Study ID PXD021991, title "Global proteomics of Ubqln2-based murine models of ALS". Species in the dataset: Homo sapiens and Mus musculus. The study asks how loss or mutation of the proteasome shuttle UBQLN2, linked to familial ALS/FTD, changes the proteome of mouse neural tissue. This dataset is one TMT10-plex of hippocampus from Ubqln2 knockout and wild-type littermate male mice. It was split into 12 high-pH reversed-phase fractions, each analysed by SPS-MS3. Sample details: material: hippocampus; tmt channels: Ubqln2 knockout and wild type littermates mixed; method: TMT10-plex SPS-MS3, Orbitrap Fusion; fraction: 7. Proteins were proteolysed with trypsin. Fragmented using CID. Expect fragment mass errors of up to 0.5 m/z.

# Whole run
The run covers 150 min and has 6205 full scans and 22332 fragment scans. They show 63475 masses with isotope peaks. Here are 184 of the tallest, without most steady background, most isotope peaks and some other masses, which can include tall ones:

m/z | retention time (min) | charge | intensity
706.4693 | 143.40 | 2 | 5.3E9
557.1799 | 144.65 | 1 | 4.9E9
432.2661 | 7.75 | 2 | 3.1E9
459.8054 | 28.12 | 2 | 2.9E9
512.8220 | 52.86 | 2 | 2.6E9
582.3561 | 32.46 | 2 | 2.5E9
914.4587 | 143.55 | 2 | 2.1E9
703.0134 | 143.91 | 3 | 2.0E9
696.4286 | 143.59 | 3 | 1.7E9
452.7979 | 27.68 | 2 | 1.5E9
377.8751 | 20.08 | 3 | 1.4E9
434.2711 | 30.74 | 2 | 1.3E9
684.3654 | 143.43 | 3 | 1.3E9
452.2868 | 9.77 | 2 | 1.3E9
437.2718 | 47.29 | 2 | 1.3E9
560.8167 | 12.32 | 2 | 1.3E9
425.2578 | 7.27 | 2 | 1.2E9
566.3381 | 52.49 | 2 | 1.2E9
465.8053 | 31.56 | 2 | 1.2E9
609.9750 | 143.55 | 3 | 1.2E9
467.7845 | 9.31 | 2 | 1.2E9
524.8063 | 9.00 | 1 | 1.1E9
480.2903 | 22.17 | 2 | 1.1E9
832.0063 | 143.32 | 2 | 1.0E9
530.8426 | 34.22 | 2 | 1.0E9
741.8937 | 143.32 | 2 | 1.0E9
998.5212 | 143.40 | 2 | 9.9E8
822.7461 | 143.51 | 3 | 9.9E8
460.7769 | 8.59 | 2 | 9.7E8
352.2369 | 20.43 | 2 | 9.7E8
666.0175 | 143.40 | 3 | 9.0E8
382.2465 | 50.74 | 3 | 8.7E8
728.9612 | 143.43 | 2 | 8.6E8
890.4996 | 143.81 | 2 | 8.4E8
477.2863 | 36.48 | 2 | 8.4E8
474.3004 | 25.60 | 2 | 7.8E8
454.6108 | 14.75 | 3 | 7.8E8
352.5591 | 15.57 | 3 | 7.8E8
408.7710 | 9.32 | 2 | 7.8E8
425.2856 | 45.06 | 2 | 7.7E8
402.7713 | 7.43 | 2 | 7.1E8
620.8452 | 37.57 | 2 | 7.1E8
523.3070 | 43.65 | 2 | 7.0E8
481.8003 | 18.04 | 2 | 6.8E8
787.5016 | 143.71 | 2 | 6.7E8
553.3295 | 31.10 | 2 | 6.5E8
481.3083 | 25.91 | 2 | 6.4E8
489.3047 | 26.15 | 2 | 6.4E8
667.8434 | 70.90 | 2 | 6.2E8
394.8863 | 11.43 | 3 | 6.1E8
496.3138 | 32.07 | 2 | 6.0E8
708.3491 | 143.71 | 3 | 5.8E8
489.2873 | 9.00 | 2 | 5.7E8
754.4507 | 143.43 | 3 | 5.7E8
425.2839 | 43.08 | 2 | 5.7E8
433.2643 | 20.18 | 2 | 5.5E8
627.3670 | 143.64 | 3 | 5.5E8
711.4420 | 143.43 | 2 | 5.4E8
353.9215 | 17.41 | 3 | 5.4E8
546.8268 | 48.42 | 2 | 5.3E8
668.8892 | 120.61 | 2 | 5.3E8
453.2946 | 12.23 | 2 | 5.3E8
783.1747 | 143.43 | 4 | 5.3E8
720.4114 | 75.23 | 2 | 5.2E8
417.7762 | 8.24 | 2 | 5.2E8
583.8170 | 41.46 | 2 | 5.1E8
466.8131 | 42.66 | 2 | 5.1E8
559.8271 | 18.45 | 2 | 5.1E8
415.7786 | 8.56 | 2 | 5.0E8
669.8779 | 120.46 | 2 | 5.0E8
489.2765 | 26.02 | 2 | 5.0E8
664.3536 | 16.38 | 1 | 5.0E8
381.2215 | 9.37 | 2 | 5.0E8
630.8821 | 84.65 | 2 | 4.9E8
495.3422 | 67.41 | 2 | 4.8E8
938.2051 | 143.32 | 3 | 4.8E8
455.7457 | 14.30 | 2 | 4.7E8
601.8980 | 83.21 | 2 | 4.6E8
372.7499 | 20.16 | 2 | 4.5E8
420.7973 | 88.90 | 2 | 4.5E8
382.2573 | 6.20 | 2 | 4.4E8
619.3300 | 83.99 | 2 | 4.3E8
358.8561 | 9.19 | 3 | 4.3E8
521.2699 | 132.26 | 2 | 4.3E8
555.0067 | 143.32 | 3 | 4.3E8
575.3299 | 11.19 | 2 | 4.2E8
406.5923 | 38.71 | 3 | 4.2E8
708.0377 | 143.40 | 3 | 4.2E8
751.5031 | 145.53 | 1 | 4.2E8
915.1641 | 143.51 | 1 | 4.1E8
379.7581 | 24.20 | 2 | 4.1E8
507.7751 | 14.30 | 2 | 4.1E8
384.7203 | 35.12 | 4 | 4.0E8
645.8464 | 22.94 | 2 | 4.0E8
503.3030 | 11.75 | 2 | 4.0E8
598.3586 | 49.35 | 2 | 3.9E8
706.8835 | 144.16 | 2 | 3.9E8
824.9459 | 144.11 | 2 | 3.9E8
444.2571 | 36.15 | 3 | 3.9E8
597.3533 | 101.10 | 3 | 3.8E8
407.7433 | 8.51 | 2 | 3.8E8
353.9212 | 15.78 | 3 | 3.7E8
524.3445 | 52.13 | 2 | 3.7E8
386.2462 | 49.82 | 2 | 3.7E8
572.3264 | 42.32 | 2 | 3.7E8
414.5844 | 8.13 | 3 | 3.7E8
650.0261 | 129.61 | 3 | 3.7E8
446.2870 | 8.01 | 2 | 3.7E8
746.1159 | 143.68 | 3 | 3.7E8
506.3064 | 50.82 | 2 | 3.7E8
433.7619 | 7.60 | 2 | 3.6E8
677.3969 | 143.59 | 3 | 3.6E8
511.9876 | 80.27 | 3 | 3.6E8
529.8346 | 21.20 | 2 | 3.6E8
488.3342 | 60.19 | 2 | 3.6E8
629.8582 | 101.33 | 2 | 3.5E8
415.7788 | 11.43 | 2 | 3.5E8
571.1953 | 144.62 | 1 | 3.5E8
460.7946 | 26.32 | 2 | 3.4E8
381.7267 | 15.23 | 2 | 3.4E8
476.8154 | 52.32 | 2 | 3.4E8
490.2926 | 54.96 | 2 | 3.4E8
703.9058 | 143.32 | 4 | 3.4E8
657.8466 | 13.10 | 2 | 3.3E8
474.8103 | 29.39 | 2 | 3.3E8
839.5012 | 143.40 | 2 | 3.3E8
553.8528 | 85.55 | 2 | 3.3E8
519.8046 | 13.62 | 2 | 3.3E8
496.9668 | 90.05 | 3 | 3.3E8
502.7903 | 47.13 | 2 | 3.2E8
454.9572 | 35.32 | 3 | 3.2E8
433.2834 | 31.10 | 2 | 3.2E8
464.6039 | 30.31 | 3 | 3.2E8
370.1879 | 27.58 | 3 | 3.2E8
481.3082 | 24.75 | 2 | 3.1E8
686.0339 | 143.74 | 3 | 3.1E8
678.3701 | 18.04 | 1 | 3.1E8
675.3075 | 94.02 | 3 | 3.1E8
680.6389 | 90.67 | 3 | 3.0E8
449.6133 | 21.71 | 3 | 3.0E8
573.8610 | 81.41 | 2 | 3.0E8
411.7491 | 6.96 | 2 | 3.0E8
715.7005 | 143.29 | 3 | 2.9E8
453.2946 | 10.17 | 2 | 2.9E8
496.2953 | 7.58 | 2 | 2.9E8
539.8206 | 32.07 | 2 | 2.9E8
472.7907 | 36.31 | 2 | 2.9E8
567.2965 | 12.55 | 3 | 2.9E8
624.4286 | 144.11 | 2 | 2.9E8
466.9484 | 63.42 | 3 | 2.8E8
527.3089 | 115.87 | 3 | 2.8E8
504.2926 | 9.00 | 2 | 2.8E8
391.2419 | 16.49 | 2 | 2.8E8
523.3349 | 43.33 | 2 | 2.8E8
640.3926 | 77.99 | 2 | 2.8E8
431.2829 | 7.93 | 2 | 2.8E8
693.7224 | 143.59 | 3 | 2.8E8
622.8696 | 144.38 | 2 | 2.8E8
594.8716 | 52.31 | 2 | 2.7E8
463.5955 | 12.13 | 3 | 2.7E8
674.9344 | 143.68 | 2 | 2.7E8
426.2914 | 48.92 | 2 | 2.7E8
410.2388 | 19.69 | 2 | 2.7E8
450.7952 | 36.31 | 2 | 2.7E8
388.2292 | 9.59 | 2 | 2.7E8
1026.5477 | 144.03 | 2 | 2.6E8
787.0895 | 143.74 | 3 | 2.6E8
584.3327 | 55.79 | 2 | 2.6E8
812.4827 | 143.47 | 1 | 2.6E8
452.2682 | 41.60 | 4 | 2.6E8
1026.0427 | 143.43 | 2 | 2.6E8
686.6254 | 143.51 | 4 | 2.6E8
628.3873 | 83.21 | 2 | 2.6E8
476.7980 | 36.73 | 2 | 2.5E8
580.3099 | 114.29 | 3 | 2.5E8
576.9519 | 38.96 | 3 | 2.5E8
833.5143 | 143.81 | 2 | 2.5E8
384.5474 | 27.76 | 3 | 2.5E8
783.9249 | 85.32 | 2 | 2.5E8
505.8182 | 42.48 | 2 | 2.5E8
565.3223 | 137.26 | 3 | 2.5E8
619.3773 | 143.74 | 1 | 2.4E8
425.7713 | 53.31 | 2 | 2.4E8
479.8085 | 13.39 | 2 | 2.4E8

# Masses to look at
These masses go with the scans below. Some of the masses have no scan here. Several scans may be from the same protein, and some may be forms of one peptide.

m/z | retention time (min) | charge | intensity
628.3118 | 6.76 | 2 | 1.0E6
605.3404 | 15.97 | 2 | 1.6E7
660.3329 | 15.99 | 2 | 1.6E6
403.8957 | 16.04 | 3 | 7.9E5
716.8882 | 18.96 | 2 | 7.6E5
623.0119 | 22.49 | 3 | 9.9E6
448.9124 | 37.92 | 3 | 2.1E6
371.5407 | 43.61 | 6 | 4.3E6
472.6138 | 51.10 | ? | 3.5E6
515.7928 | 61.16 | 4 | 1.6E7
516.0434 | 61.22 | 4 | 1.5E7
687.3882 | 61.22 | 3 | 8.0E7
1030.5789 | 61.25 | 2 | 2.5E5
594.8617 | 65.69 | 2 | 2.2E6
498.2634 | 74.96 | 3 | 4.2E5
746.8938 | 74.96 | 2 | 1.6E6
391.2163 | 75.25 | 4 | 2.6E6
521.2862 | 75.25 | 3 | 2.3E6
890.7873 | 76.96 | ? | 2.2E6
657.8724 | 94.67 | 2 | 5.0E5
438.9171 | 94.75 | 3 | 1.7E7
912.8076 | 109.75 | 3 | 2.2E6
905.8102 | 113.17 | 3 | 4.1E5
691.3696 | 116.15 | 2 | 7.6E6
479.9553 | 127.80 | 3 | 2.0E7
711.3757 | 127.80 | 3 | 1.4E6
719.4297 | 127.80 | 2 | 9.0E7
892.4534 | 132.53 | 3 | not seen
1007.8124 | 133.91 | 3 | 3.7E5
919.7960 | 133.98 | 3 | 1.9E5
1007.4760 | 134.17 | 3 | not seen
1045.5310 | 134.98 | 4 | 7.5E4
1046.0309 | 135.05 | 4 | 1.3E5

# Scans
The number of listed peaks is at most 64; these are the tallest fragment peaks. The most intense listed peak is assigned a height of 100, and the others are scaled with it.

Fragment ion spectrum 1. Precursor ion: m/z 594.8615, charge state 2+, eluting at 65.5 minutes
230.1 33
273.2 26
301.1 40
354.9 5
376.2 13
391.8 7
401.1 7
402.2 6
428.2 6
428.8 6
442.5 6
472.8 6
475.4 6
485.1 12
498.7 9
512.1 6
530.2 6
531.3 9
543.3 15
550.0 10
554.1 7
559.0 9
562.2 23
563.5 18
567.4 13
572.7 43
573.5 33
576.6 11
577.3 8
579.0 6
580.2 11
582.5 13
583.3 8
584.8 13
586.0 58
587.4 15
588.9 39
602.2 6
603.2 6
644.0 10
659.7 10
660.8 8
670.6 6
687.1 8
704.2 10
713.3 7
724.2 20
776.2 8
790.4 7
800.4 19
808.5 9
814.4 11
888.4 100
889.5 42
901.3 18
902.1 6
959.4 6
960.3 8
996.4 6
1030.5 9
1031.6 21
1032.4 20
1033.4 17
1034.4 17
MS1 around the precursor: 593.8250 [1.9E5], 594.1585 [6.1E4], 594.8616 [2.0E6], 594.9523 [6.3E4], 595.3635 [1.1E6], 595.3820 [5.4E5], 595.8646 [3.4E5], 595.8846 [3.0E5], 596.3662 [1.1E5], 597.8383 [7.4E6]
Ion assignments: [(888.4, "y8"), (586.0, "prec-H2O²⁺"), (889.5, "y8 M+1"), (301.1, "b1"), (273.2, "a1"), (800.4, "b6"), (901.3, "b7"), (485.1, "b3"), (704.2, "y6"), (902.1, "b7 M+1"), (996.4, "b8-H2O")]
Peptide matches:
- [TMT6plex]-APSTTLTLR | high, 95%
Source protein: SH3 and multiple ankyrin repeat domains protein 3 (Shank3, Q4ACU6)

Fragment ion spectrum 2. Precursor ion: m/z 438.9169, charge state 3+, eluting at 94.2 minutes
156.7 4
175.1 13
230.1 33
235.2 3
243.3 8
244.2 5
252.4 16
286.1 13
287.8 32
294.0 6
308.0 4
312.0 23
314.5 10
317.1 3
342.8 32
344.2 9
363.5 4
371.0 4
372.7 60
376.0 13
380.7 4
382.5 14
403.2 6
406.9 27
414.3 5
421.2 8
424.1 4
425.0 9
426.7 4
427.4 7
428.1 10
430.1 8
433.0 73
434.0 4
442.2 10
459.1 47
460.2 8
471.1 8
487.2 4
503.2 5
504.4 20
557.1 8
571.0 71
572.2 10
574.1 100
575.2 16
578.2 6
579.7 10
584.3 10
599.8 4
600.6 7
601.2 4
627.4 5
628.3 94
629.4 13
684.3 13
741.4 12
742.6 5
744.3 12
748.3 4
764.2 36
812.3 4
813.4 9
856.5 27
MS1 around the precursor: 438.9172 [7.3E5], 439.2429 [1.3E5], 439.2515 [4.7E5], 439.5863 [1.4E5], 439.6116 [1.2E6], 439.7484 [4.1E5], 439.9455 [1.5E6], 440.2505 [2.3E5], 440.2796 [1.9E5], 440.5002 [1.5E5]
Ion assignments: [(574.1, "y4"), (628.3, "b4"), (433.0, "prec-H2O³⁺"), (571.0, "b8²⁺"), (372.7, "y6²⁺"), (459.1, "y3"), (230.1, "y3²⁺ or y5³⁺"), (287.8, "y4²⁺"), (856.5, "b6"), (312.0, "y2"), (575.2, "y4 M+1"), (629.4, "b4 M+1"), (175.1, "y1"), (741.4, "b5"), (744.3, "y6"), (442.2, "b2"), (314.5, "b4²⁺"), (344.2, "y5²⁺"), (460.2, "y3 M+1"), (557.1, "y4-NH3"), (294.0, "y2-H2O"), (414.3, "a2"), (742.6, "b5 M+1")]
Peptide matches:
- [TMT6plex]-LVEGLDFHR | very high, 99%
Source protein: Calcium/calmodulin-dependent protein kinase type II subunit alpha (Camk2a, P11798)

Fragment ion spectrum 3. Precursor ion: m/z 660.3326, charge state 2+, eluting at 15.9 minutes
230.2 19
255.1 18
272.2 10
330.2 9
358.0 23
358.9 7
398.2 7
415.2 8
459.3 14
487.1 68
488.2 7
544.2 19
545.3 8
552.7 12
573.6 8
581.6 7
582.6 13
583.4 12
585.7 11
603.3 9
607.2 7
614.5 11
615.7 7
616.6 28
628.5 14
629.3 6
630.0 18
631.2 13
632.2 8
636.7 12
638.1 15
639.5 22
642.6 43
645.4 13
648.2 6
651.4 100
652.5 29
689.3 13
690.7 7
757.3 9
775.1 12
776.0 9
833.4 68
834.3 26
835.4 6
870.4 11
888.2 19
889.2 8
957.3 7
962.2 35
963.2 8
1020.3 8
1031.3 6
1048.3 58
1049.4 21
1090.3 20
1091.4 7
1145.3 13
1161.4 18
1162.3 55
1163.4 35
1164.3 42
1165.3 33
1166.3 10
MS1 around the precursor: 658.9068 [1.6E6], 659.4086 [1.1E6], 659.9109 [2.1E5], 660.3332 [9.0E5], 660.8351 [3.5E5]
Ion assignments: [(651.4, "prec-H2O²⁺"), (487.1, "b2"), (833.4, "y8"), (1048.3, "b8"), (962.2, "y9"), (834.3, "y8 M+1"), (358.0, "b1"), (1049.4, "b8 M+1"), (888.2, "b7"), (544.2, "b3"), (255.1, "y2-NH3"), (459.3, "a2"), (631.2, "b4"), (689.3, "y6"), (1145.3, "b9"), (775.1, "b6"), (603.3, "a4"), (757.3, "b6-H2O"), (889.2, "b7 M+1"), (963.2, "y9 M+1"), (358.9, "b1 M+1"), (488.2, "b2 M+1"), (1031.3, "b8-NH3")]
Peptide matches:
- [TMT6plex]-QEGSGSLC[Carbamidomethyl]PR | very high, 99%
Source protein: Junctional cadherin 5-associated protein (Jcad, Q5DTX6)

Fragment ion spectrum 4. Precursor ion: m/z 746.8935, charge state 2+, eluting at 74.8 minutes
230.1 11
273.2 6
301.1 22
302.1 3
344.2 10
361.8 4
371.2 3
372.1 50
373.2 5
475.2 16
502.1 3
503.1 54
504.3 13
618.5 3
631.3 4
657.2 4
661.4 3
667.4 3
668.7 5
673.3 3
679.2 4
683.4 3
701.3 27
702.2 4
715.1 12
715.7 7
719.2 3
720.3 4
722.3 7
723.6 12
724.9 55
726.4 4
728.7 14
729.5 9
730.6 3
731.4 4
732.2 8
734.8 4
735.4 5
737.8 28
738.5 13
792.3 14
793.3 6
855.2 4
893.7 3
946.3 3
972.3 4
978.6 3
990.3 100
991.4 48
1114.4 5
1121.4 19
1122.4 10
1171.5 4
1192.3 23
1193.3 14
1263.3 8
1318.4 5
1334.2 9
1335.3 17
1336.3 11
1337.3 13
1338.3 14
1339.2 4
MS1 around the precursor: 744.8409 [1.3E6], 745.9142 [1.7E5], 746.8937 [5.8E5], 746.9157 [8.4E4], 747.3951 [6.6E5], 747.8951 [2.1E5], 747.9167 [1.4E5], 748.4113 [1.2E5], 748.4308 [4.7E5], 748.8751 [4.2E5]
Ion assignments: [(990.3, "y10"), (503.1, "b3"), (372.1, "b2"), (991.4, "y10 M+1"), (737.8, "prec-H2O²⁺"), (701.3, "b5"), (1192.3, "y12"), (301.1, "b1"), (1121.4, "y11"), (475.2, "a3"), (1193.3, "y12 M+1"), (792.3, "y8"), (738.5, "prec-NH3²⁺"), (504.3, "b3 M+1"), (1122.4, "y11 M+1"), (344.2, "a2"), (793.3, "y8 M+1"), (273.2, "a1"), (1114.4, "b10"), (1318.4, "b12"), (373.2, "b2 M+1"), (972.3, "y10-H2O"), (1171.5, "b11"), (855.2, "b7"), (702.2, "b5 M+1"), (673.3, "a5")]
Peptide matches:
- [TMT6plex]-AAMPTPGSTAGFR | very high, 99%
Source protein: Conserved oligomeric Golgi complex subunit 5 (Cog5, Q8C0L8)

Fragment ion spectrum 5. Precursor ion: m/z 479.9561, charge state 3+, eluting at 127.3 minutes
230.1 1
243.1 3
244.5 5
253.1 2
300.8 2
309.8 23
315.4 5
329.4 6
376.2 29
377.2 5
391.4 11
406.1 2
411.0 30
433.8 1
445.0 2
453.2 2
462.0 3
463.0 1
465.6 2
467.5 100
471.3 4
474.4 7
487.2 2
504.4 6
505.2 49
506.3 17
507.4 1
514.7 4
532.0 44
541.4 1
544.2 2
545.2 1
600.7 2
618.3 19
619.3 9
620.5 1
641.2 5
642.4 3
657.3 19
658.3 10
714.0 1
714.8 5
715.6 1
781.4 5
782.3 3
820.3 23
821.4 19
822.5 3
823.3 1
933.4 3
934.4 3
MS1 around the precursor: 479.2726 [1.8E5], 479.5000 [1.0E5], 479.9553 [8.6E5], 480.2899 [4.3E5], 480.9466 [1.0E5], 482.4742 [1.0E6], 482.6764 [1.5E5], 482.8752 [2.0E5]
Ion assignments: [(467.5, "b5²⁺"), (505.2, "y2"), (532.0, "b6²⁺"), (411.0, "b4²⁺"), (376.2, "y1"), (309.8, "y3²⁺"), (820.3, "b4"), (618.3, "y3"), (657.3, "b3"), (506.3, "y2 M+1"), (391.4, "y4²⁺"), (658.3, "b3 M+1"), (619.3, "y3 M+1"), (781.4, "y4"), (377.2, "y1 M+1"), (782.3, "y4 M+1"), (933.4, "b5"), (544.2, "b2"), (253.1, "y2²⁺")]
Peptide matches:
- [TMT6plex]-QWLYLEK[TMT6plex] | very high, 98%
Source protein: Heat shock 70 kDa protein 12A (Hspa12a, Q8K0U4)

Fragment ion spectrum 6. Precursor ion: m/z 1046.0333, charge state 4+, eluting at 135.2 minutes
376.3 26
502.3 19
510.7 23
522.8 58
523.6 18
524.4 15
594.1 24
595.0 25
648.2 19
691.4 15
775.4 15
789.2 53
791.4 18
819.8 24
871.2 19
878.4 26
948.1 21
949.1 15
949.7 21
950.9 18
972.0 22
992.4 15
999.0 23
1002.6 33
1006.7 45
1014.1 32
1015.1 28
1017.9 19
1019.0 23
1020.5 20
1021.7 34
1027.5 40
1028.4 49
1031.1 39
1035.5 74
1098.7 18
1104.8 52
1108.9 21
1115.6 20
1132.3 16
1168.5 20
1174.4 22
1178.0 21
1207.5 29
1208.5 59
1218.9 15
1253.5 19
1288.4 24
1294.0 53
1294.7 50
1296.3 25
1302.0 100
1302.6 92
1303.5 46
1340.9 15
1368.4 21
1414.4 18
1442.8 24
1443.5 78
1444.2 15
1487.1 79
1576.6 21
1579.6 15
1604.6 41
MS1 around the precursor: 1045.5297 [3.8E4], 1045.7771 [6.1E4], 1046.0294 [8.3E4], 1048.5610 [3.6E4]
Ion assignments: [(1302.0, "y24²⁺"), (1487.1, "y28²⁺"), (1443.5, "y27²⁺"), (1104.8, "y20²⁺"), (1294.7, "b13"), (1027.5, "b11-NH3"), (1207.5, "b12"), (376.3, "y1"), (1576.6, "b16"), (1115.6, "y9-NH3"), (1253.5, "y23²⁺"), (691.4, "y4")]
Peptide matches:
- [TMT6plex]-ASGAGGAGSQAYSPGQPQGLLGPQAYGQGFGGGQAQDLSK[TMT6plex] at M+2 | high, 85%
- something else | very low, 15%
Source protein: Proline-rich protein 12 (Prr12, E9PYL2)

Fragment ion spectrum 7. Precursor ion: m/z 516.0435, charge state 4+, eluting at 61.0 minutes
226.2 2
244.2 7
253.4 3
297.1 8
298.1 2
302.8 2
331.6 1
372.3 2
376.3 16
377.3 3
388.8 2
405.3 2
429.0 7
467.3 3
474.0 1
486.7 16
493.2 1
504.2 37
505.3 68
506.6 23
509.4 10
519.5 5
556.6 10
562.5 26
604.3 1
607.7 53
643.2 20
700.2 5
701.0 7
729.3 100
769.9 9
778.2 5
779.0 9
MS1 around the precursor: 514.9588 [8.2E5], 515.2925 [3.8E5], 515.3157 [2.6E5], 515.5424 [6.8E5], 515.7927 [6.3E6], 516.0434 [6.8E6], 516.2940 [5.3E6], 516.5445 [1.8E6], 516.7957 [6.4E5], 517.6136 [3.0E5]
Ion assignments: [(729.3, "b10²⁺"), (505.3, "y2"), (607.7, "b7²⁺"), (643.2, "b8²⁺"), (376.3, "y1"), (509.4, "b5²⁺"), (769.9, "b11-NH3²⁺ or b11-H2O²⁺"), (253.4, "y2²⁺"), (377.3, "y1 M+1")]
Peptide matches:
- [TMT6plex]-EK[TMT6plex]DDAPVADGVEK[TMT6plex] at M+1 | very high, 99%
Source protein: Neuromodulin (Gap43, P06837)

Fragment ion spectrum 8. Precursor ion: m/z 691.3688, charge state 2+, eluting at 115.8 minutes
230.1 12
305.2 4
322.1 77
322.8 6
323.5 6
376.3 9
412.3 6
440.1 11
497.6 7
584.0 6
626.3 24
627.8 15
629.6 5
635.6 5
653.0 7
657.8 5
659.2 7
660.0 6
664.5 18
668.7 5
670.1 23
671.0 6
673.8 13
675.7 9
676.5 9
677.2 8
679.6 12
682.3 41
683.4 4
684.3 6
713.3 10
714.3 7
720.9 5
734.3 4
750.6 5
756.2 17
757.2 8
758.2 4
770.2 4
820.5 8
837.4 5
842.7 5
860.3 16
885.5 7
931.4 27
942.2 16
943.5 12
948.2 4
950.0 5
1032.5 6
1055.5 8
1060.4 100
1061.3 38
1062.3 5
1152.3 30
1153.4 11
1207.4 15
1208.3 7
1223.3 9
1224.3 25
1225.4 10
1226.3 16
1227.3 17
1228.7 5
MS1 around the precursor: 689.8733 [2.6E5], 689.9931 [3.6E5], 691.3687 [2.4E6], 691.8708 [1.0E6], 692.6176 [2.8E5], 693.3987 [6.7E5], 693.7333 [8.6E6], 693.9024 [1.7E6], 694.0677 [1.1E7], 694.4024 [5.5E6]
Ion assignments: [(1060.4, "b8"), (322.1, "y2"), (682.3, "prec-H2O²⁺"), (1061.3, "b8 M+1"), (931.4, "b7"), (626.3, "b4"), (756.2, "y6"), (942.2, "y8"), (860.3, "b6"), (1207.4, "b9"), (440.1, "b2"), (713.3, "b5"), (1055.5, "y9"), (757.2, "y6 M+1"), (1208.3, "b9 M+1"), (412.3, "a2")]
Peptide matches:
- [TMT6plex]-PLGESFAEFR | very high, 99%
Source protein: Synergin gamma (Synrg, Q5SV85)

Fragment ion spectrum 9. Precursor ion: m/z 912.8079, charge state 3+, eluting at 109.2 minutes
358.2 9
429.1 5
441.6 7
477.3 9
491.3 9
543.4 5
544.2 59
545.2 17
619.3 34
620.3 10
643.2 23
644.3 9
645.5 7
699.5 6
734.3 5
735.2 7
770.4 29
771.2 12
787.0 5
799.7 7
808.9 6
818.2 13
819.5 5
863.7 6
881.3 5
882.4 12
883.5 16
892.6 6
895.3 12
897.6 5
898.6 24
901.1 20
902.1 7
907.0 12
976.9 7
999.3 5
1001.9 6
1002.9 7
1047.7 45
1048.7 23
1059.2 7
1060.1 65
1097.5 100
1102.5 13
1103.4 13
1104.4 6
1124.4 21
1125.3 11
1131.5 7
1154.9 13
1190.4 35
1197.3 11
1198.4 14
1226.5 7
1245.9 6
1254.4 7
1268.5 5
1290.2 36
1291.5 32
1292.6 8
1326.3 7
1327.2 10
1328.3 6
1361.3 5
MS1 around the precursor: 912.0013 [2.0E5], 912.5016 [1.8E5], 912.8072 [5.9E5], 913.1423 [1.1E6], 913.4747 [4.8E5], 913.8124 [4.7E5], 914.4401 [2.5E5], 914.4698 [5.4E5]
Ion assignments: [(1097.5, "y21²⁺"), (544.2, "b3"), (1047.7, "y20²⁺"), (1190.4, "y23²⁺"), (619.3, "y4"), (770.4, "y14²⁺"), (643.2, "b4"), (1124.4, "y9"), (545.2, "b3 M+1"), (1154.9, "y22²⁺"), (882.4, "b7"), (907.0, "prec-H2O³⁺"), (1125.3, "y9 M+1"), (1197.3, "b10"), (620.3, "y4 M+1"), (644.3, "b4 M+1"), (358.2, "b1"), (477.3, "y2"), (491.3, "b8²⁺"), (1001.9, "b19²⁺"), (699.5, "y12²⁺"), (1268.5, "b11"), (429.1, "b2"), (734.3, "y5")]
Peptide matches:
- [TMT6plex]-QADVPAAVTDAAATTPAAEDAATK[TMT6plex] with a sodium ion in place of a proton (+21.982 Da); the site is not settled | high, 90%
Source protein: Neuromodulin (Gap43, P06837)

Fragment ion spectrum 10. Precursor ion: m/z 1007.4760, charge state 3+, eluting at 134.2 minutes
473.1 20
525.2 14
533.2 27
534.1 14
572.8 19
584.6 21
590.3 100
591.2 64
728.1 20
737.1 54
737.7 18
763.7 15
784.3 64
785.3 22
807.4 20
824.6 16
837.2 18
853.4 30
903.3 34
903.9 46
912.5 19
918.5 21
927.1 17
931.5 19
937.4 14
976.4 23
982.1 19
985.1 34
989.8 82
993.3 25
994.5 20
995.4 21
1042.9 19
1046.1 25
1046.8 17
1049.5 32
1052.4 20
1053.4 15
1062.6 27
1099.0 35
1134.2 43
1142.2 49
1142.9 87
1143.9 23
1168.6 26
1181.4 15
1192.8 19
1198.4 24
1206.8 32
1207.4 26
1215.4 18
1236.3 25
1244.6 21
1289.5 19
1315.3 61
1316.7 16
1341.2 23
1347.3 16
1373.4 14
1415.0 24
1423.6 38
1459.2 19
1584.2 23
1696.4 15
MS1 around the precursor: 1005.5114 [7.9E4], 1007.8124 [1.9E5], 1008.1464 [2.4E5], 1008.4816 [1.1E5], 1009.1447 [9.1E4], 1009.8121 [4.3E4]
Ion assignments: [(590.3, "y5"), (1142.9, "b20²⁺"), (784.3, "b6"), (737.1, "y6"), (903.9, "b16²⁺"), (1423.6, "b25²⁺"), (1099.0, "b19²⁺"), (985.1, "b17²⁺"), (853.4, "y15²⁺"), (533.2, "y4"), (1168.6, "b10"), (1046.1, "y19-H2O²⁺"), (1198.4, "y10-NH3"), (1341.2, "b24-H2O²⁺"), (785.3, "b6 M+1"), (1244.6, "b22²⁺"), (1052.4, "y9"), (473.1, "b3"), (912.5, "b7"), (1215.4, "y10"), (737.7, "y12²⁺"), (927.1, "y16²⁺"), (824.6, "y14²⁺ or y7"), (1053.4, "y9 M+1")]
Peptide matches:
- [TMT6plex]-AGDPTIQQGAFGSSQMYNNSFGPNFR | high, 90%

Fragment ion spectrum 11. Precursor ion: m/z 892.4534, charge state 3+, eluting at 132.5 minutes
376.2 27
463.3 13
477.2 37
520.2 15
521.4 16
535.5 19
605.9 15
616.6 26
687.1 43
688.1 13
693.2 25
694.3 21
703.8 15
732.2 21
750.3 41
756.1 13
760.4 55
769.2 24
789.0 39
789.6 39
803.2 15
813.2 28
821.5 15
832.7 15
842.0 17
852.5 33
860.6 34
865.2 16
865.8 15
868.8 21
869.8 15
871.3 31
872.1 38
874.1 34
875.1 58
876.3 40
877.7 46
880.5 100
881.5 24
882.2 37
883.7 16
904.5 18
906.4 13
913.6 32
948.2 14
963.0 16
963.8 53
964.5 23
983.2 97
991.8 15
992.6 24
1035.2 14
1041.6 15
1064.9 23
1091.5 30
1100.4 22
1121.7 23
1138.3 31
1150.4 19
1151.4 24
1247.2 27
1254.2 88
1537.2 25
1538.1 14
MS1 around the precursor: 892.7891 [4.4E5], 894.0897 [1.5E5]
Ion assignments: [(983.2, "b17-H2O²⁺"), (760.4, "b12-H2O²⁺"), (963.8, "b16²⁺"), (877.7, "b14²⁺"), (687.1, "b4"), (750.3, "y5"), (477.2, "y2"), (882.2, "y15²⁺"), (1138.3, "y9"), (813.2, "b13²⁺"), (376.2, "y1"), (693.2, "y4"), (769.2, "b12²⁺"), (1100.4, "b19²⁺"), (732.2, "y5-H2O"), (1150.4, "b20²⁺"), (991.8, "b17²⁺"), (703.8, "b11-H2O²⁺"), (1035.2, "b18²⁺"), (688.1, "b4 M+1")]
Peptide matches:
- [TMT6plex]-ISWAPESSYSSISEATGSETK[TMT6plex] | high, 90%
Source protein: Platelet-activating factor acetylhydrolase IB subunit beta (Pafah1b1, P63005)

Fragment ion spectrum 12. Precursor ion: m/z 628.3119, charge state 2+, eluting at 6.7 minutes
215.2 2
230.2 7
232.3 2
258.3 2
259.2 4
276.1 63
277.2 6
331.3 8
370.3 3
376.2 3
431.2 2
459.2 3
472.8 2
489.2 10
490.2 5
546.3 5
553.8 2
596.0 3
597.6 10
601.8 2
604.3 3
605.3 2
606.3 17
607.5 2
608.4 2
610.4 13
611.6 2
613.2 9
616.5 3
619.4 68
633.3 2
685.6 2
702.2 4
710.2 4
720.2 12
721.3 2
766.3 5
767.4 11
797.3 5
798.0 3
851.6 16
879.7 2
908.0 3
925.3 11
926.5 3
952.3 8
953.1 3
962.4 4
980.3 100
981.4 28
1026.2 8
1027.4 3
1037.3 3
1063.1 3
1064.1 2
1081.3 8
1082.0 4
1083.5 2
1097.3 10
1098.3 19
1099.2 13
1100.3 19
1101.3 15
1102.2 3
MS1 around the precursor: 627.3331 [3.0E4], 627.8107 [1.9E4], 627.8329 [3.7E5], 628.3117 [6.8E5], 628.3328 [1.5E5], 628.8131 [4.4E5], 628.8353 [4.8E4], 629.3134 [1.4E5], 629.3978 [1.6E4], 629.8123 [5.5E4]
Ion assignments: [(980.3, "b7"), (619.4, "prec-H2O²⁺"), (276.1, "y2"), (981.4, "b7 M+1"), (720.2, "b5"), (925.3, "y8"), (1081.3, "b8"), (331.3, "b1"), (546.3, "b3"), (797.3, "y7"), (259.2, "y2-NH3"), (962.4, "b7-H2O"), (710.2, "y6"), (702.2, "b5-H2O"), (459.2, "b2"), (721.3, "b5 M+1"), (633.3, "b4"), (431.2, "a2")]
Peptide matches:
- [TMT6plex]-TQSSSMETR | very high, 99%
Source protein: Engulfment and cell motility protein 2 (Elmo2, Q8BHL5)

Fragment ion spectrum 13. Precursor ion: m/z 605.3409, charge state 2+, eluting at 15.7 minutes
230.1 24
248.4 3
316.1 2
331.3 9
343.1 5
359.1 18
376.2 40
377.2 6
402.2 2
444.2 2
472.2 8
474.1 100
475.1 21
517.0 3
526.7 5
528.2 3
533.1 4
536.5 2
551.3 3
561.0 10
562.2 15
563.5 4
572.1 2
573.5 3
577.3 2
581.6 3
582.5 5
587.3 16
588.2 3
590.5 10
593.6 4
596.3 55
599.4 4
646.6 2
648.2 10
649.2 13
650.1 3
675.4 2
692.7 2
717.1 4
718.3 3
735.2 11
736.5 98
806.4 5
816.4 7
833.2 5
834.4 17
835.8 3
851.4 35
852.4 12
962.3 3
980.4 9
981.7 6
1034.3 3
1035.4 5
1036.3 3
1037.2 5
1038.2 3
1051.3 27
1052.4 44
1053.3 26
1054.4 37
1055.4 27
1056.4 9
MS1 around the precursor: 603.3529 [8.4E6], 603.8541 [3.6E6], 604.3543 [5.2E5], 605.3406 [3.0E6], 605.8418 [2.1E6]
Ion assignments: [(474.1, "b2"), (736.5, "y5"), (596.3, "prec-H2O²⁺"), (376.2, "y1"), (851.4, "y6"), (475.1, "y2"), (359.1, "b1"), (562.2, "y3"), (649.2, "y4"), (852.4, "y6 M+1"), (735.2, "b5"), (648.2, "b4"), (561.0, "b3"), (816.4, "b6-H2O"), (377.2, "y1 M+1"), (833.2, "y6-H2O"), (533.1, "a3"), (717.1, "b5-H2O"), (650.1, "y4 M+1")]
Peptide matches:
- [TMT6plex]-EDSSSVK[TMT6plex] | very high, 99%
Source protein: Synergin gamma (Synrg, Q5SV85)

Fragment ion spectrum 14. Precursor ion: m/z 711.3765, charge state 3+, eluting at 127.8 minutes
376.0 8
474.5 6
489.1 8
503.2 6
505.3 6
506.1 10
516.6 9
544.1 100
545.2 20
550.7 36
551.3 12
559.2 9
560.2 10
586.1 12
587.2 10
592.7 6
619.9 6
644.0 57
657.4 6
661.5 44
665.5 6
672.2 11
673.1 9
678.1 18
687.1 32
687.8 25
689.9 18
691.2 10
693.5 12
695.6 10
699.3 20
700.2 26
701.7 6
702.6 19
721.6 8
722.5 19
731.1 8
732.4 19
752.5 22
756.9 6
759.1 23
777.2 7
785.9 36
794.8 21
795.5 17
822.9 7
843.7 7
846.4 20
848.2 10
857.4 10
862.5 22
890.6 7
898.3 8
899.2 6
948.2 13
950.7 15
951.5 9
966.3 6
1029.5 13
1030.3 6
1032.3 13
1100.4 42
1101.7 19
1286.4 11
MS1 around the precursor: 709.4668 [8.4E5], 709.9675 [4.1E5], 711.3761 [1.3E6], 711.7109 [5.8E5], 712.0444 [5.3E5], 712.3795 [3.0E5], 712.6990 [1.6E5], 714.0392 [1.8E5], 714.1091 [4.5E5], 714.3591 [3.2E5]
Ion assignments: [(544.1, "y5"), (644.0, "b9²⁺"), (1100.4, "b8"), (550.7, "b8²⁺"), (785.9, "b12-H2O²⁺"), (687.1, "b10²⁺"), (759.1, "y7"), (794.8, "b12²⁺"), (545.2, "y5 M+1"), (846.4, "y8"), (732.4, "b4"), (1029.5, "b7"), (1032.3, "y9"), (586.1, "b3-H2O"), (672.2, "y6"), (516.6, "y9²⁺"), (731.1, "b11²⁺"), (843.7, "b13²⁺"), (1030.3, "b7 M+1")]
Peptide matches:
- [TMT6plex]-FLNQPSLAWSSQPQSGR | high, 90%
Source protein: Junctional cadherin 5-associated protein (Jcad, Q5DTX6)

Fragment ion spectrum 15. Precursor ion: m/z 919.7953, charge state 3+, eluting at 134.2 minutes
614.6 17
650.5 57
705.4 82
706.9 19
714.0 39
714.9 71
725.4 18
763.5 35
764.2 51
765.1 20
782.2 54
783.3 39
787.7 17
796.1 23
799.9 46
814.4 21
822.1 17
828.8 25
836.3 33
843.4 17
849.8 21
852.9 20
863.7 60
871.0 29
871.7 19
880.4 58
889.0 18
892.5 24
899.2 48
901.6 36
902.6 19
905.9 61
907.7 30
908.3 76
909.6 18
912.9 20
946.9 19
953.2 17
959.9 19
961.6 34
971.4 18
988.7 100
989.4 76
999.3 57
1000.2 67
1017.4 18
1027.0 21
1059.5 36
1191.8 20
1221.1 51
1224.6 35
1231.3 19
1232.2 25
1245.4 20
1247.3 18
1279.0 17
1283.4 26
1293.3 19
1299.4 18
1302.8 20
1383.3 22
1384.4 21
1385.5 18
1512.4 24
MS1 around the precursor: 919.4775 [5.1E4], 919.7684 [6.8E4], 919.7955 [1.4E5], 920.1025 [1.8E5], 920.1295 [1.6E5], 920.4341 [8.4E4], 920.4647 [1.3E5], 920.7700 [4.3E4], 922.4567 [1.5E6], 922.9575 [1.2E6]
Ion assignments: -
Peptide matches: not identified

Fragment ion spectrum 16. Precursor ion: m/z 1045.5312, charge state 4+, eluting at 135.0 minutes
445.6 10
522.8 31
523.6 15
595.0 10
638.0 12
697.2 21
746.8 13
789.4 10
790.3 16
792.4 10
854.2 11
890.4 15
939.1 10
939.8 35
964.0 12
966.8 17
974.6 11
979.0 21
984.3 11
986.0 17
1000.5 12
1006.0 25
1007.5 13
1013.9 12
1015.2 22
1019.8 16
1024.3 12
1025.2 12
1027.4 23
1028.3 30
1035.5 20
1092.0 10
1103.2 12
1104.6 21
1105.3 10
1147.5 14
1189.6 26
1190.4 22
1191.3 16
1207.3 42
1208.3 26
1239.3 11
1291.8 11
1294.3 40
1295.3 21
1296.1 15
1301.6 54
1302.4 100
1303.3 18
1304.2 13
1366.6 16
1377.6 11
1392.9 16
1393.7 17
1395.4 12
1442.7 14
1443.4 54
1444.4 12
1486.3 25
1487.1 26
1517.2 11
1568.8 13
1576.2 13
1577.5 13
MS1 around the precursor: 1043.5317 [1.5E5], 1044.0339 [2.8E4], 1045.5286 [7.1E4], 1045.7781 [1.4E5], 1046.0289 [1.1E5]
Ion assignments: [(1302.4, "y24²⁺"), (1301.6, "b26²⁺"), (1443.4, "y27²⁺"), (1207.3, "b12"), (1294.3, "b13"), (522.8, "b11²⁺"), (1208.3, "b12 M+1"), (1189.6, "y22²⁺ or y10"), (1027.4, "b11-NH3"), (1190.4, "b12-NH3"), (697.2, "y12²⁺"), (1104.6, "y20²⁺"), (1295.3, "b13 M+1"), (1393.7, "y12 or b28²⁺"), (1191.3, "b12-NH3 M+1"), (1366.6, "y25²⁺"), (890.4, "y6"), (1000.5, "y7-H2O"), (445.6, "y6²⁺")]
Peptide matches:
- [TMT6plex]-ASGAGGAGSQAYSPGQPQGLLGPQAYGQGFGGGQAQDLSK[TMT6plex] | high, 90%
Source protein: Proline-rich protein 12 (Prr12, E9PYL2)

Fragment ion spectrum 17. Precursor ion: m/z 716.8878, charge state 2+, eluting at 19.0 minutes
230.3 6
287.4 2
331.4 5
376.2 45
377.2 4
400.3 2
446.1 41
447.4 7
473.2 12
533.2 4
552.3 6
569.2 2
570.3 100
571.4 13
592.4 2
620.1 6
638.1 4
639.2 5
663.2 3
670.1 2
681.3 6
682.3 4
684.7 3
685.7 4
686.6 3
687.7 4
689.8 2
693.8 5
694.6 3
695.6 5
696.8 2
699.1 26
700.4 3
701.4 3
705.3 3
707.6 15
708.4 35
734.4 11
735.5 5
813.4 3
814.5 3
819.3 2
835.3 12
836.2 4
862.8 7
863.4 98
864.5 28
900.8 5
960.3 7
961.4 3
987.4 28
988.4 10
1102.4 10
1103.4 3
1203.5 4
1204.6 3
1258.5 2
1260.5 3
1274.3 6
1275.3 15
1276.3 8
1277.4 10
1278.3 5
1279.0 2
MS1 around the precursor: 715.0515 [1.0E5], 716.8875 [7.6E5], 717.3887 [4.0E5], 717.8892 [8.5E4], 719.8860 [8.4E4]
Ion assignments: [(570.3, "y3"), (863.4, "b6"), (376.2, "y1"), (446.1, "b2"), (864.5, "b6 M+1"), (987.4, "y7"), (699.1, "y4"), (707.6, "prec-H2O²⁺"), (571.4, "y3 M+1"), (835.3, "a6"), (473.2, "y2"), (734.4, "b5"), (1102.4, "y8"), (988.4, "y7 M+1"), (960.3, "b7"), (620.1, "b4"), (681.3, "y4-H2O"), (735.5, "b5 M+1"), (377.2, "y1 M+1"), (533.2, "b3"), (1103.4, "y8 M+1"), (813.4, "y5"), (961.4, "b7 M+1")]
Peptide matches:
- [TMT6plex]-TDSSNEPPK[TMT6plex] | very high, 99%
Source protein: Kinesin-like protein KIF3A (Kif3a, P28741)

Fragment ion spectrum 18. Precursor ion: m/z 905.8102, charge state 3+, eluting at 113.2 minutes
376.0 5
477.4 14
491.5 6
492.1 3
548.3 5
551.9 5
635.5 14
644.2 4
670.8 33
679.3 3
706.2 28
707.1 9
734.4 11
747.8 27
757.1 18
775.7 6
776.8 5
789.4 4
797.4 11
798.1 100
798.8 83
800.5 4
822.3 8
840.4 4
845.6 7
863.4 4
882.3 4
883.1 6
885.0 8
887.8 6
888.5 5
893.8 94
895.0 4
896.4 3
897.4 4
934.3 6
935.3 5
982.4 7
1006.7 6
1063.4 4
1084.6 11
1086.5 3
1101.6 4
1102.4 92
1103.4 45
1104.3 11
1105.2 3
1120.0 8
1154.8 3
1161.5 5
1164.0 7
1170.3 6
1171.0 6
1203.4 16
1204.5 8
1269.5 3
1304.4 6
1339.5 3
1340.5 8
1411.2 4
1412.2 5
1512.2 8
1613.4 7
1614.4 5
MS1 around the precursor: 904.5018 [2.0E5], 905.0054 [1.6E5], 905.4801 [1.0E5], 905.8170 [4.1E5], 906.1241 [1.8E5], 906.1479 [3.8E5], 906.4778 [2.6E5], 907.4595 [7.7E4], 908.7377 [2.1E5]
Ion assignments: [(798.1, "b15-H2O²⁺"), (1102.4, "y9"), (1103.4, "y9 M+1"), (670.8, "b12²⁺"), (706.2, "b13²⁺"), (747.8, "b14-H2O²⁺"), (757.1, "b14²⁺"), (1203.4, "y10"), (635.5, "b11²⁺"), (477.4, "y2"), (734.4, "y5"), (1084.6, "b21²⁺"), (1340.5, "b12"), (1120.0, "b22²⁺"), (1204.5, "y10 M+1"), (982.4, "b8"), (1304.4, "y11"), (934.3, "y7"), (376.0, "y1"), (548.3, "y3"), (1161.5, "b23-H2O²⁺"), (551.9, "y9²⁺"), (863.4, "y6"), (644.2, "b4"), (882.3, "b17-H2O²⁺"), (1269.5, "b11")]
Peptide matches:
- [TMT6plex]-Q[Deamidated]ADVPAAVTDAAATTPAAEDAATK[TMT6plex] | high, 90%
Source protein: Neuromodulin (Gap43, P06837)

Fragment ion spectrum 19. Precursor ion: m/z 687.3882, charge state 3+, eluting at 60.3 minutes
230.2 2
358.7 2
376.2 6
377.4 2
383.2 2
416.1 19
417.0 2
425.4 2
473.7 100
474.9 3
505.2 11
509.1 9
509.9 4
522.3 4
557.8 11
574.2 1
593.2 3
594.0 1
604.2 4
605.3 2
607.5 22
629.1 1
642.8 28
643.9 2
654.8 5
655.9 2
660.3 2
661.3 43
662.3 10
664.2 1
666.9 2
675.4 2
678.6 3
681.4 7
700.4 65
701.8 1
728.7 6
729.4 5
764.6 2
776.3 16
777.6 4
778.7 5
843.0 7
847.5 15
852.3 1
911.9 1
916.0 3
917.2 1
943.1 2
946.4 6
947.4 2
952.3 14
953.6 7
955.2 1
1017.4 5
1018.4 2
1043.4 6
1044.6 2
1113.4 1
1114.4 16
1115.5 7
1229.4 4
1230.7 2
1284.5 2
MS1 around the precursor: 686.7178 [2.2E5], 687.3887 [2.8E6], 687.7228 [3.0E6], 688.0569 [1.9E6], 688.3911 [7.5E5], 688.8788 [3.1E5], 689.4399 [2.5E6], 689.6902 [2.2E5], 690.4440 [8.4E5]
Ion assignments: [(473.7, "y7²⁺ or b4²⁺"), (700.4, "b9²⁺"), (661.3, "y4"), (642.8, "b8²⁺"), (607.5, "b7²⁺"), (416.1, "b3²⁺ or y6-NH3²⁺"), (776.3, "y5"), (1114.4, "b6 or y9"), (847.5, "y6"), (557.8, "y9²⁺ or b6²⁺"), (505.2, "y2"), (662.3, "y4 M+1"), (509.1, "b5²⁺"), (681.4, "prec-H2O³⁺"), (376.2, "y1"), (728.7, "b10²⁺"), (1043.4, "y8"), (1017.4, "b5"), (522.3, "y8²⁺"), (1229.4, "y10"), (604.2, "y3"), (1044.6, "y8 M+1"), (358.7, "b2²⁺"), (1018.4, "b5 M+1"), (605.3, "y3 M+1")]
Peptide matches:
- [TMT6plex]-EK[TMT6plex]DDAPVADGVEK[TMT6plex] | very high, 99%
Source protein: Neuromodulin (Gap43, P06837)

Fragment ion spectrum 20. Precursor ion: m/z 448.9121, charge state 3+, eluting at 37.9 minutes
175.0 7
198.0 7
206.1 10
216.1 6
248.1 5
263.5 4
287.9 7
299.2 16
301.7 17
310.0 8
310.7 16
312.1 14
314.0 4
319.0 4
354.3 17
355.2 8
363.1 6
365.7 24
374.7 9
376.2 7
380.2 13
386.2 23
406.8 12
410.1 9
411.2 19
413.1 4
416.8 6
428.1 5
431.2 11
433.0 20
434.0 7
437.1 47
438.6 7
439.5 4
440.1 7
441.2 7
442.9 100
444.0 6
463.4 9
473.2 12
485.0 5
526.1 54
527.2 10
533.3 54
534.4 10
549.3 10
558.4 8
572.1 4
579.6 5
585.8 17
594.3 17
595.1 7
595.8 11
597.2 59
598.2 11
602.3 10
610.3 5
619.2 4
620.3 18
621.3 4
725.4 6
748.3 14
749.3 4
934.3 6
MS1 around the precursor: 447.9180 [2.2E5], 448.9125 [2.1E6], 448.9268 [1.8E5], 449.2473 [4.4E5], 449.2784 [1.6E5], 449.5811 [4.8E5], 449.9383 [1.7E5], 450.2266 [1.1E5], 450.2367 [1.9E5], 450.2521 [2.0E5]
Ion assignments: [(442.9, "prec-H2O³⁺"), (597.2, "y5"), (533.3, "b3"), (526.1, "y4"), (365.7, "b5-H2O²⁺"), (386.2, "b2"), (411.2, "y3"), (620.3, "b4"), (585.8, "b9²⁺"), (299.2, "y5²⁺"), (748.3, "b5"), (312.1, "y2"), (406.8, "y7²⁺"), (598.2, "y5 M+1"), (602.3, "b4-H2O"), (206.1, "y3²⁺"), (534.4, "b3 M+1"), (527.2, "y4 M+1"), (410.1, "b6²⁺"), (374.7, "b5²⁺"), (175.0, "y1"), (934.3, "b7"), (363.1, "y6²⁺"), (263.5, "y4²⁺"), (749.3, "b5 M+1"), (621.3, "b4 M+1")]
Peptide matches:
- [TMT6plex]-GVFSQADVHR | very high, 99%
Source protein: Proto-oncogene c-Rel (Rel, P15307)

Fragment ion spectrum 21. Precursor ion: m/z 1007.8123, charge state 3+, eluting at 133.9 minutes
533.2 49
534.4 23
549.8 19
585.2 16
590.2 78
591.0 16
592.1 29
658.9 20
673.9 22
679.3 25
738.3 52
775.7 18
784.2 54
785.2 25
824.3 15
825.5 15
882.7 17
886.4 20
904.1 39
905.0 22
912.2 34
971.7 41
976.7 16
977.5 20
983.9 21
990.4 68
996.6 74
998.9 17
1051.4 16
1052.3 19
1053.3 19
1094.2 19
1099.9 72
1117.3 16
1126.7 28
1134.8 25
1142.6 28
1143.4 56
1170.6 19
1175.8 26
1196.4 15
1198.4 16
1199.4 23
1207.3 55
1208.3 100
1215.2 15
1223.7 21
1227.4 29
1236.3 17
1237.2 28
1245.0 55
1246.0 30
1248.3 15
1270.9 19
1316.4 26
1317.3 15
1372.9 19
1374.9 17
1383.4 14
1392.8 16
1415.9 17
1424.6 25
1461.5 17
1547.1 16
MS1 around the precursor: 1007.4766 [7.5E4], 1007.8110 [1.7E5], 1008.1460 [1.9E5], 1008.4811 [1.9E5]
Ion assignments: [(590.2, "y5"), (1207.3, "b21-H2O²⁺"), (1245.0, "b22²⁺"), (784.2, "b6"), (533.2, "y4"), (912.2, "b7"), (1142.6, "b20²⁺"), (1175.8, "y21²⁺"), (785.2, "b6 M+1"), (534.4, "y4 M+1"), (673.9, "y11²⁺"), (1052.3, "y9"), (1198.4, "y10-NH3"), (591.0, "y5 M+1"), (824.3, "y7")]
Peptide matches:
- [TMT6plex]-AGDPTIQQGAFGSSQMYNNSFGPNFR at M+1 | moderate, 75%
- [TMT6plex]-AGDPTIQQGAFGSSQMYSNNFGPNFR at M+1 | very low, 10%
- something else | very low, 15%

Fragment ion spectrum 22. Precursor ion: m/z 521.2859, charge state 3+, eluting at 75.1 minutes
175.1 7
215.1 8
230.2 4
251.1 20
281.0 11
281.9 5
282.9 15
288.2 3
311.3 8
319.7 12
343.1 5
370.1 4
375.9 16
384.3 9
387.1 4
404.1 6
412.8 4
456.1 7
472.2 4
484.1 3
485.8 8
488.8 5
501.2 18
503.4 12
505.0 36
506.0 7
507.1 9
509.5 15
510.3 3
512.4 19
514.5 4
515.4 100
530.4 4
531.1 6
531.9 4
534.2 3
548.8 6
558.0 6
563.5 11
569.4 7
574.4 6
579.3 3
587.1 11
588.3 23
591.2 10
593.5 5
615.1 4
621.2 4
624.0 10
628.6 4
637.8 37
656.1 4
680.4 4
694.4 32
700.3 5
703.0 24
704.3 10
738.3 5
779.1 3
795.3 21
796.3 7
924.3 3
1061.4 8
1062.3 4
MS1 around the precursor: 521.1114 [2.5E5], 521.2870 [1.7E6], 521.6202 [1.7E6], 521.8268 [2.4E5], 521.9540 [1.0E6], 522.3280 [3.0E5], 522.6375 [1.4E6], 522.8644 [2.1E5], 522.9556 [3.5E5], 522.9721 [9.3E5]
Ion assignments: [(515.4, "prec-H2O³⁺"), (637.8, "b9²⁺"), (694.4, "b10²⁺"), (588.3, "b8²⁺"), (795.3, "y7"), (251.1, "b2²⁺"), (501.2, "b2"), (319.7, "b3²⁺"), (591.2, "y5"), (384.3, "b4²⁺"), (1061.4, "y9"), (796.3, "y7 M+1"), (175.1, "y1"), (531.1, "y9²⁺"), (738.3, "y6"), (412.8, "b5²⁺"), (1062.3, "y9 M+1"), (387.1, "y3"), (924.3, "y8"), (534.2, "y4"), (288.2, "y2")]
Peptide matches:
- [TMT6plex]-RDHEGFGFVLR | very high, 99%
Source protein: SH3 and multiple ankyrin repeat domains protein 3 (Shank3, Q4ACU6)

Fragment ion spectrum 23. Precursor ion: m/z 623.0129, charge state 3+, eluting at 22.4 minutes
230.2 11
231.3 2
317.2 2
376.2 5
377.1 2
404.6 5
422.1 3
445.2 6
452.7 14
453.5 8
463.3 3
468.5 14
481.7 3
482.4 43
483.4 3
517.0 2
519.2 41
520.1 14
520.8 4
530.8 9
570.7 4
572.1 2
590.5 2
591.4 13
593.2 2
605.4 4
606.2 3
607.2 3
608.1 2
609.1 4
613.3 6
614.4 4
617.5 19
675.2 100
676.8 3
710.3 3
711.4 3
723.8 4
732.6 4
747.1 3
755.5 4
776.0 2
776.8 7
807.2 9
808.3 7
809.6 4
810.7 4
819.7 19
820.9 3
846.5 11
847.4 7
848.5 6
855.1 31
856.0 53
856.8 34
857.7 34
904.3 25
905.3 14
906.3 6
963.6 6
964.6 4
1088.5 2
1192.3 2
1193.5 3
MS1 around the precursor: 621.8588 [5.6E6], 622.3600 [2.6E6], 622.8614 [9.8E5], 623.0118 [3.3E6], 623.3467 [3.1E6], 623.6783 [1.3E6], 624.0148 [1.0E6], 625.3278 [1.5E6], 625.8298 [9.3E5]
Ion assignments: [(675.2, "y8²⁺"), (482.4, "b5²⁺"), (519.2, "b3"), (904.3, "y6"), (905.3, "y6 M+1"), (452.7, "y6²⁺"), (520.1, "b3 M+1"), (807.2, "y5"), (530.8, "b6²⁺"), (445.2, "y2-H2O"), (463.3, "y2"), (710.3, "y4"), (317.2, "b1")]
Peptide matches:
- [TMT6plex]-SSDSK[TMT6plex]PPSC[Carbamidomethyl]SK[TMT6plex] | very high, 99%
Source protein: Rho GTPase-activating protein 26 (Arhgap26, Q6ZQ82)

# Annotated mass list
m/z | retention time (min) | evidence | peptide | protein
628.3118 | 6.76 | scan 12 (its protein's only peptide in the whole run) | [TMT6plex]-TQSSSMETR | Elmo2 (rests on one peptide)
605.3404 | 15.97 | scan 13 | [TMT6plex]-EDSSSVK[TMT6plex] | Synrg
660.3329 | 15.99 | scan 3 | [TMT6plex]-QEGSGSLC[Carbamidomethyl]PR | Jcad
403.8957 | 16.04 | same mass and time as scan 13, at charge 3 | [TMT6plex]-EDSSSVK[TMT6plex] | Synrg
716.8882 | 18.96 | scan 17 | [TMT6plex]-TDSSNEPPK[TMT6plex] | Kif3a
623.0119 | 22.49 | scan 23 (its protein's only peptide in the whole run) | [TMT6plex]-SSDSK[TMT6plex]PPSC[Carbamidomethyl]SK[TMT6plex] | Arhgap26 (rests on one peptide)
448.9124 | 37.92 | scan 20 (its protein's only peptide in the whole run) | [TMT6plex]-GVFSQADVHR | Rel (rests on one peptide)
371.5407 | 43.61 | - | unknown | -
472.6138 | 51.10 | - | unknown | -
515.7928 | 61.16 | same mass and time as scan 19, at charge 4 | [TMT6plex]-EK[TMT6plex]DDAPVADGVEK[TMT6plex] | Gap43
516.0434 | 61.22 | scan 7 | [TMT6plex]-EK[TMT6plex]DDAPVADGVEK[TMT6plex] at M+1 | Gap43
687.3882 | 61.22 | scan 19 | [TMT6plex]-EK[TMT6plex]DDAPVADGVEK[TMT6plex] | Gap43
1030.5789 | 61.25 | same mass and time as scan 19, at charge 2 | [TMT6plex]-EK[TMT6plex]DDAPVADGVEK[TMT6plex] | Gap43
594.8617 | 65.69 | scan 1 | [TMT6plex]-APSTTLTLR | Shank3
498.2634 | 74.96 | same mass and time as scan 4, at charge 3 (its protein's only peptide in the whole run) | [TMT6plex]-AAMPTPGSTAGFR | Cog5 (rests on one peptide)
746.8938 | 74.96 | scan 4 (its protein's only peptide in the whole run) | [TMT6plex]-AAMPTPGSTAGFR | Cog5 (rests on one peptide)
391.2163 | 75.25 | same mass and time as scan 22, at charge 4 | [TMT6plex]-RDHEGFGFVLR | Shank3
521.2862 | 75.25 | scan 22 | [TMT6plex]-RDHEGFGFVLR | Shank3
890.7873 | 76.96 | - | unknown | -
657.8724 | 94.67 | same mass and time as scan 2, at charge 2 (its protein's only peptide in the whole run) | [TMT6plex]-LVEGLDFHR | Camk2a (rests on one peptide)
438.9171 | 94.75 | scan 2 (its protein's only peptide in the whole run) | [TMT6plex]-LVEGLDFHR | Camk2a (rests on one peptide)
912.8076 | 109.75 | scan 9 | [TMT6plex]-QADVPAAVTDAAATTPAAEDAATK[TMT6plex] plus a sodium ion in place of a proton (+21.982 Da), site not determined | Gap43
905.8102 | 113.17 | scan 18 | [TMT6plex]-Q[Deamidated]ADVPAAVTDAAATTPAAEDAATK[TMT6plex] | Gap43
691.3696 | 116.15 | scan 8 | [TMT6plex]-PLGESFAEFR | Synrg
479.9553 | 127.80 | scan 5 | [TMT6plex]-QWLYLEK[TMT6plex] | Hspa12a
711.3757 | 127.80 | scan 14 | [TMT6plex]-FLNQPSLAWSSQPQSGR | Jcad
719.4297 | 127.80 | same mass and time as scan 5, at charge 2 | [TMT6plex]-QWLYLEK[TMT6plex] | Hspa12a
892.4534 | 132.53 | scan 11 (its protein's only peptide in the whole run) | [TMT6plex]-ISWAPESSYSSISEATGSETK[TMT6plex] | Pafah1b1 (rests on one peptide)
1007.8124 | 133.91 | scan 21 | [TMT6plex]-AGDPTIQQGAFGSSQMYNNSFGPNFR at M+1 (uncertain) | -
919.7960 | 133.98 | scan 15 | unknown | -
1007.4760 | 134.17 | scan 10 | [TMT6plex]-AGDPTIQQGAFGSSQMYNNSFGPNFR | -
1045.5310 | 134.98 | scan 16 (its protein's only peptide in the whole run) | [TMT6plex]-ASGAGGAGSQAYSPGQPQGLLGPQAYGQGFGGGQAQDLSK[TMT6plex] | Prr12 (rests on one peptide)
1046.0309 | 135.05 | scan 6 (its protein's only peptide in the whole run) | [TMT6plex]-ASGAGGAGSQAYSPGQPQGLLGPQAYGQGFGGGQAQDLSK[TMT6plex] at M+2 | Prr12 (rests on one peptide)

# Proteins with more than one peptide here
- Scans 1 and 22: 2 peptides of SH3 and multiple ankyrin repeat domains protein 3 (Shank3, Q4ACU6). These scans cover residues 576-586 and 683-691 of its 1730 residues.
- Scans 3 and 14: 2 peptides of Junctional cadherin 5-associated protein (Jcad, Q5DTX6). These scans cover residues 93-109 and 119-128 of its 1320 residues.
- Scans 7, 9, 18 and 19: 2 peptides of Neuromodulin (Gap43, P06837). These scans cover residues 68-80 and 158-181 of its 227 residues.
- Scans 8 and 13: 2 peptides of Synergin gamma (Synrg, Q5SV85). These scans cover residues 549-558 and 797-803 of its 1306 residues.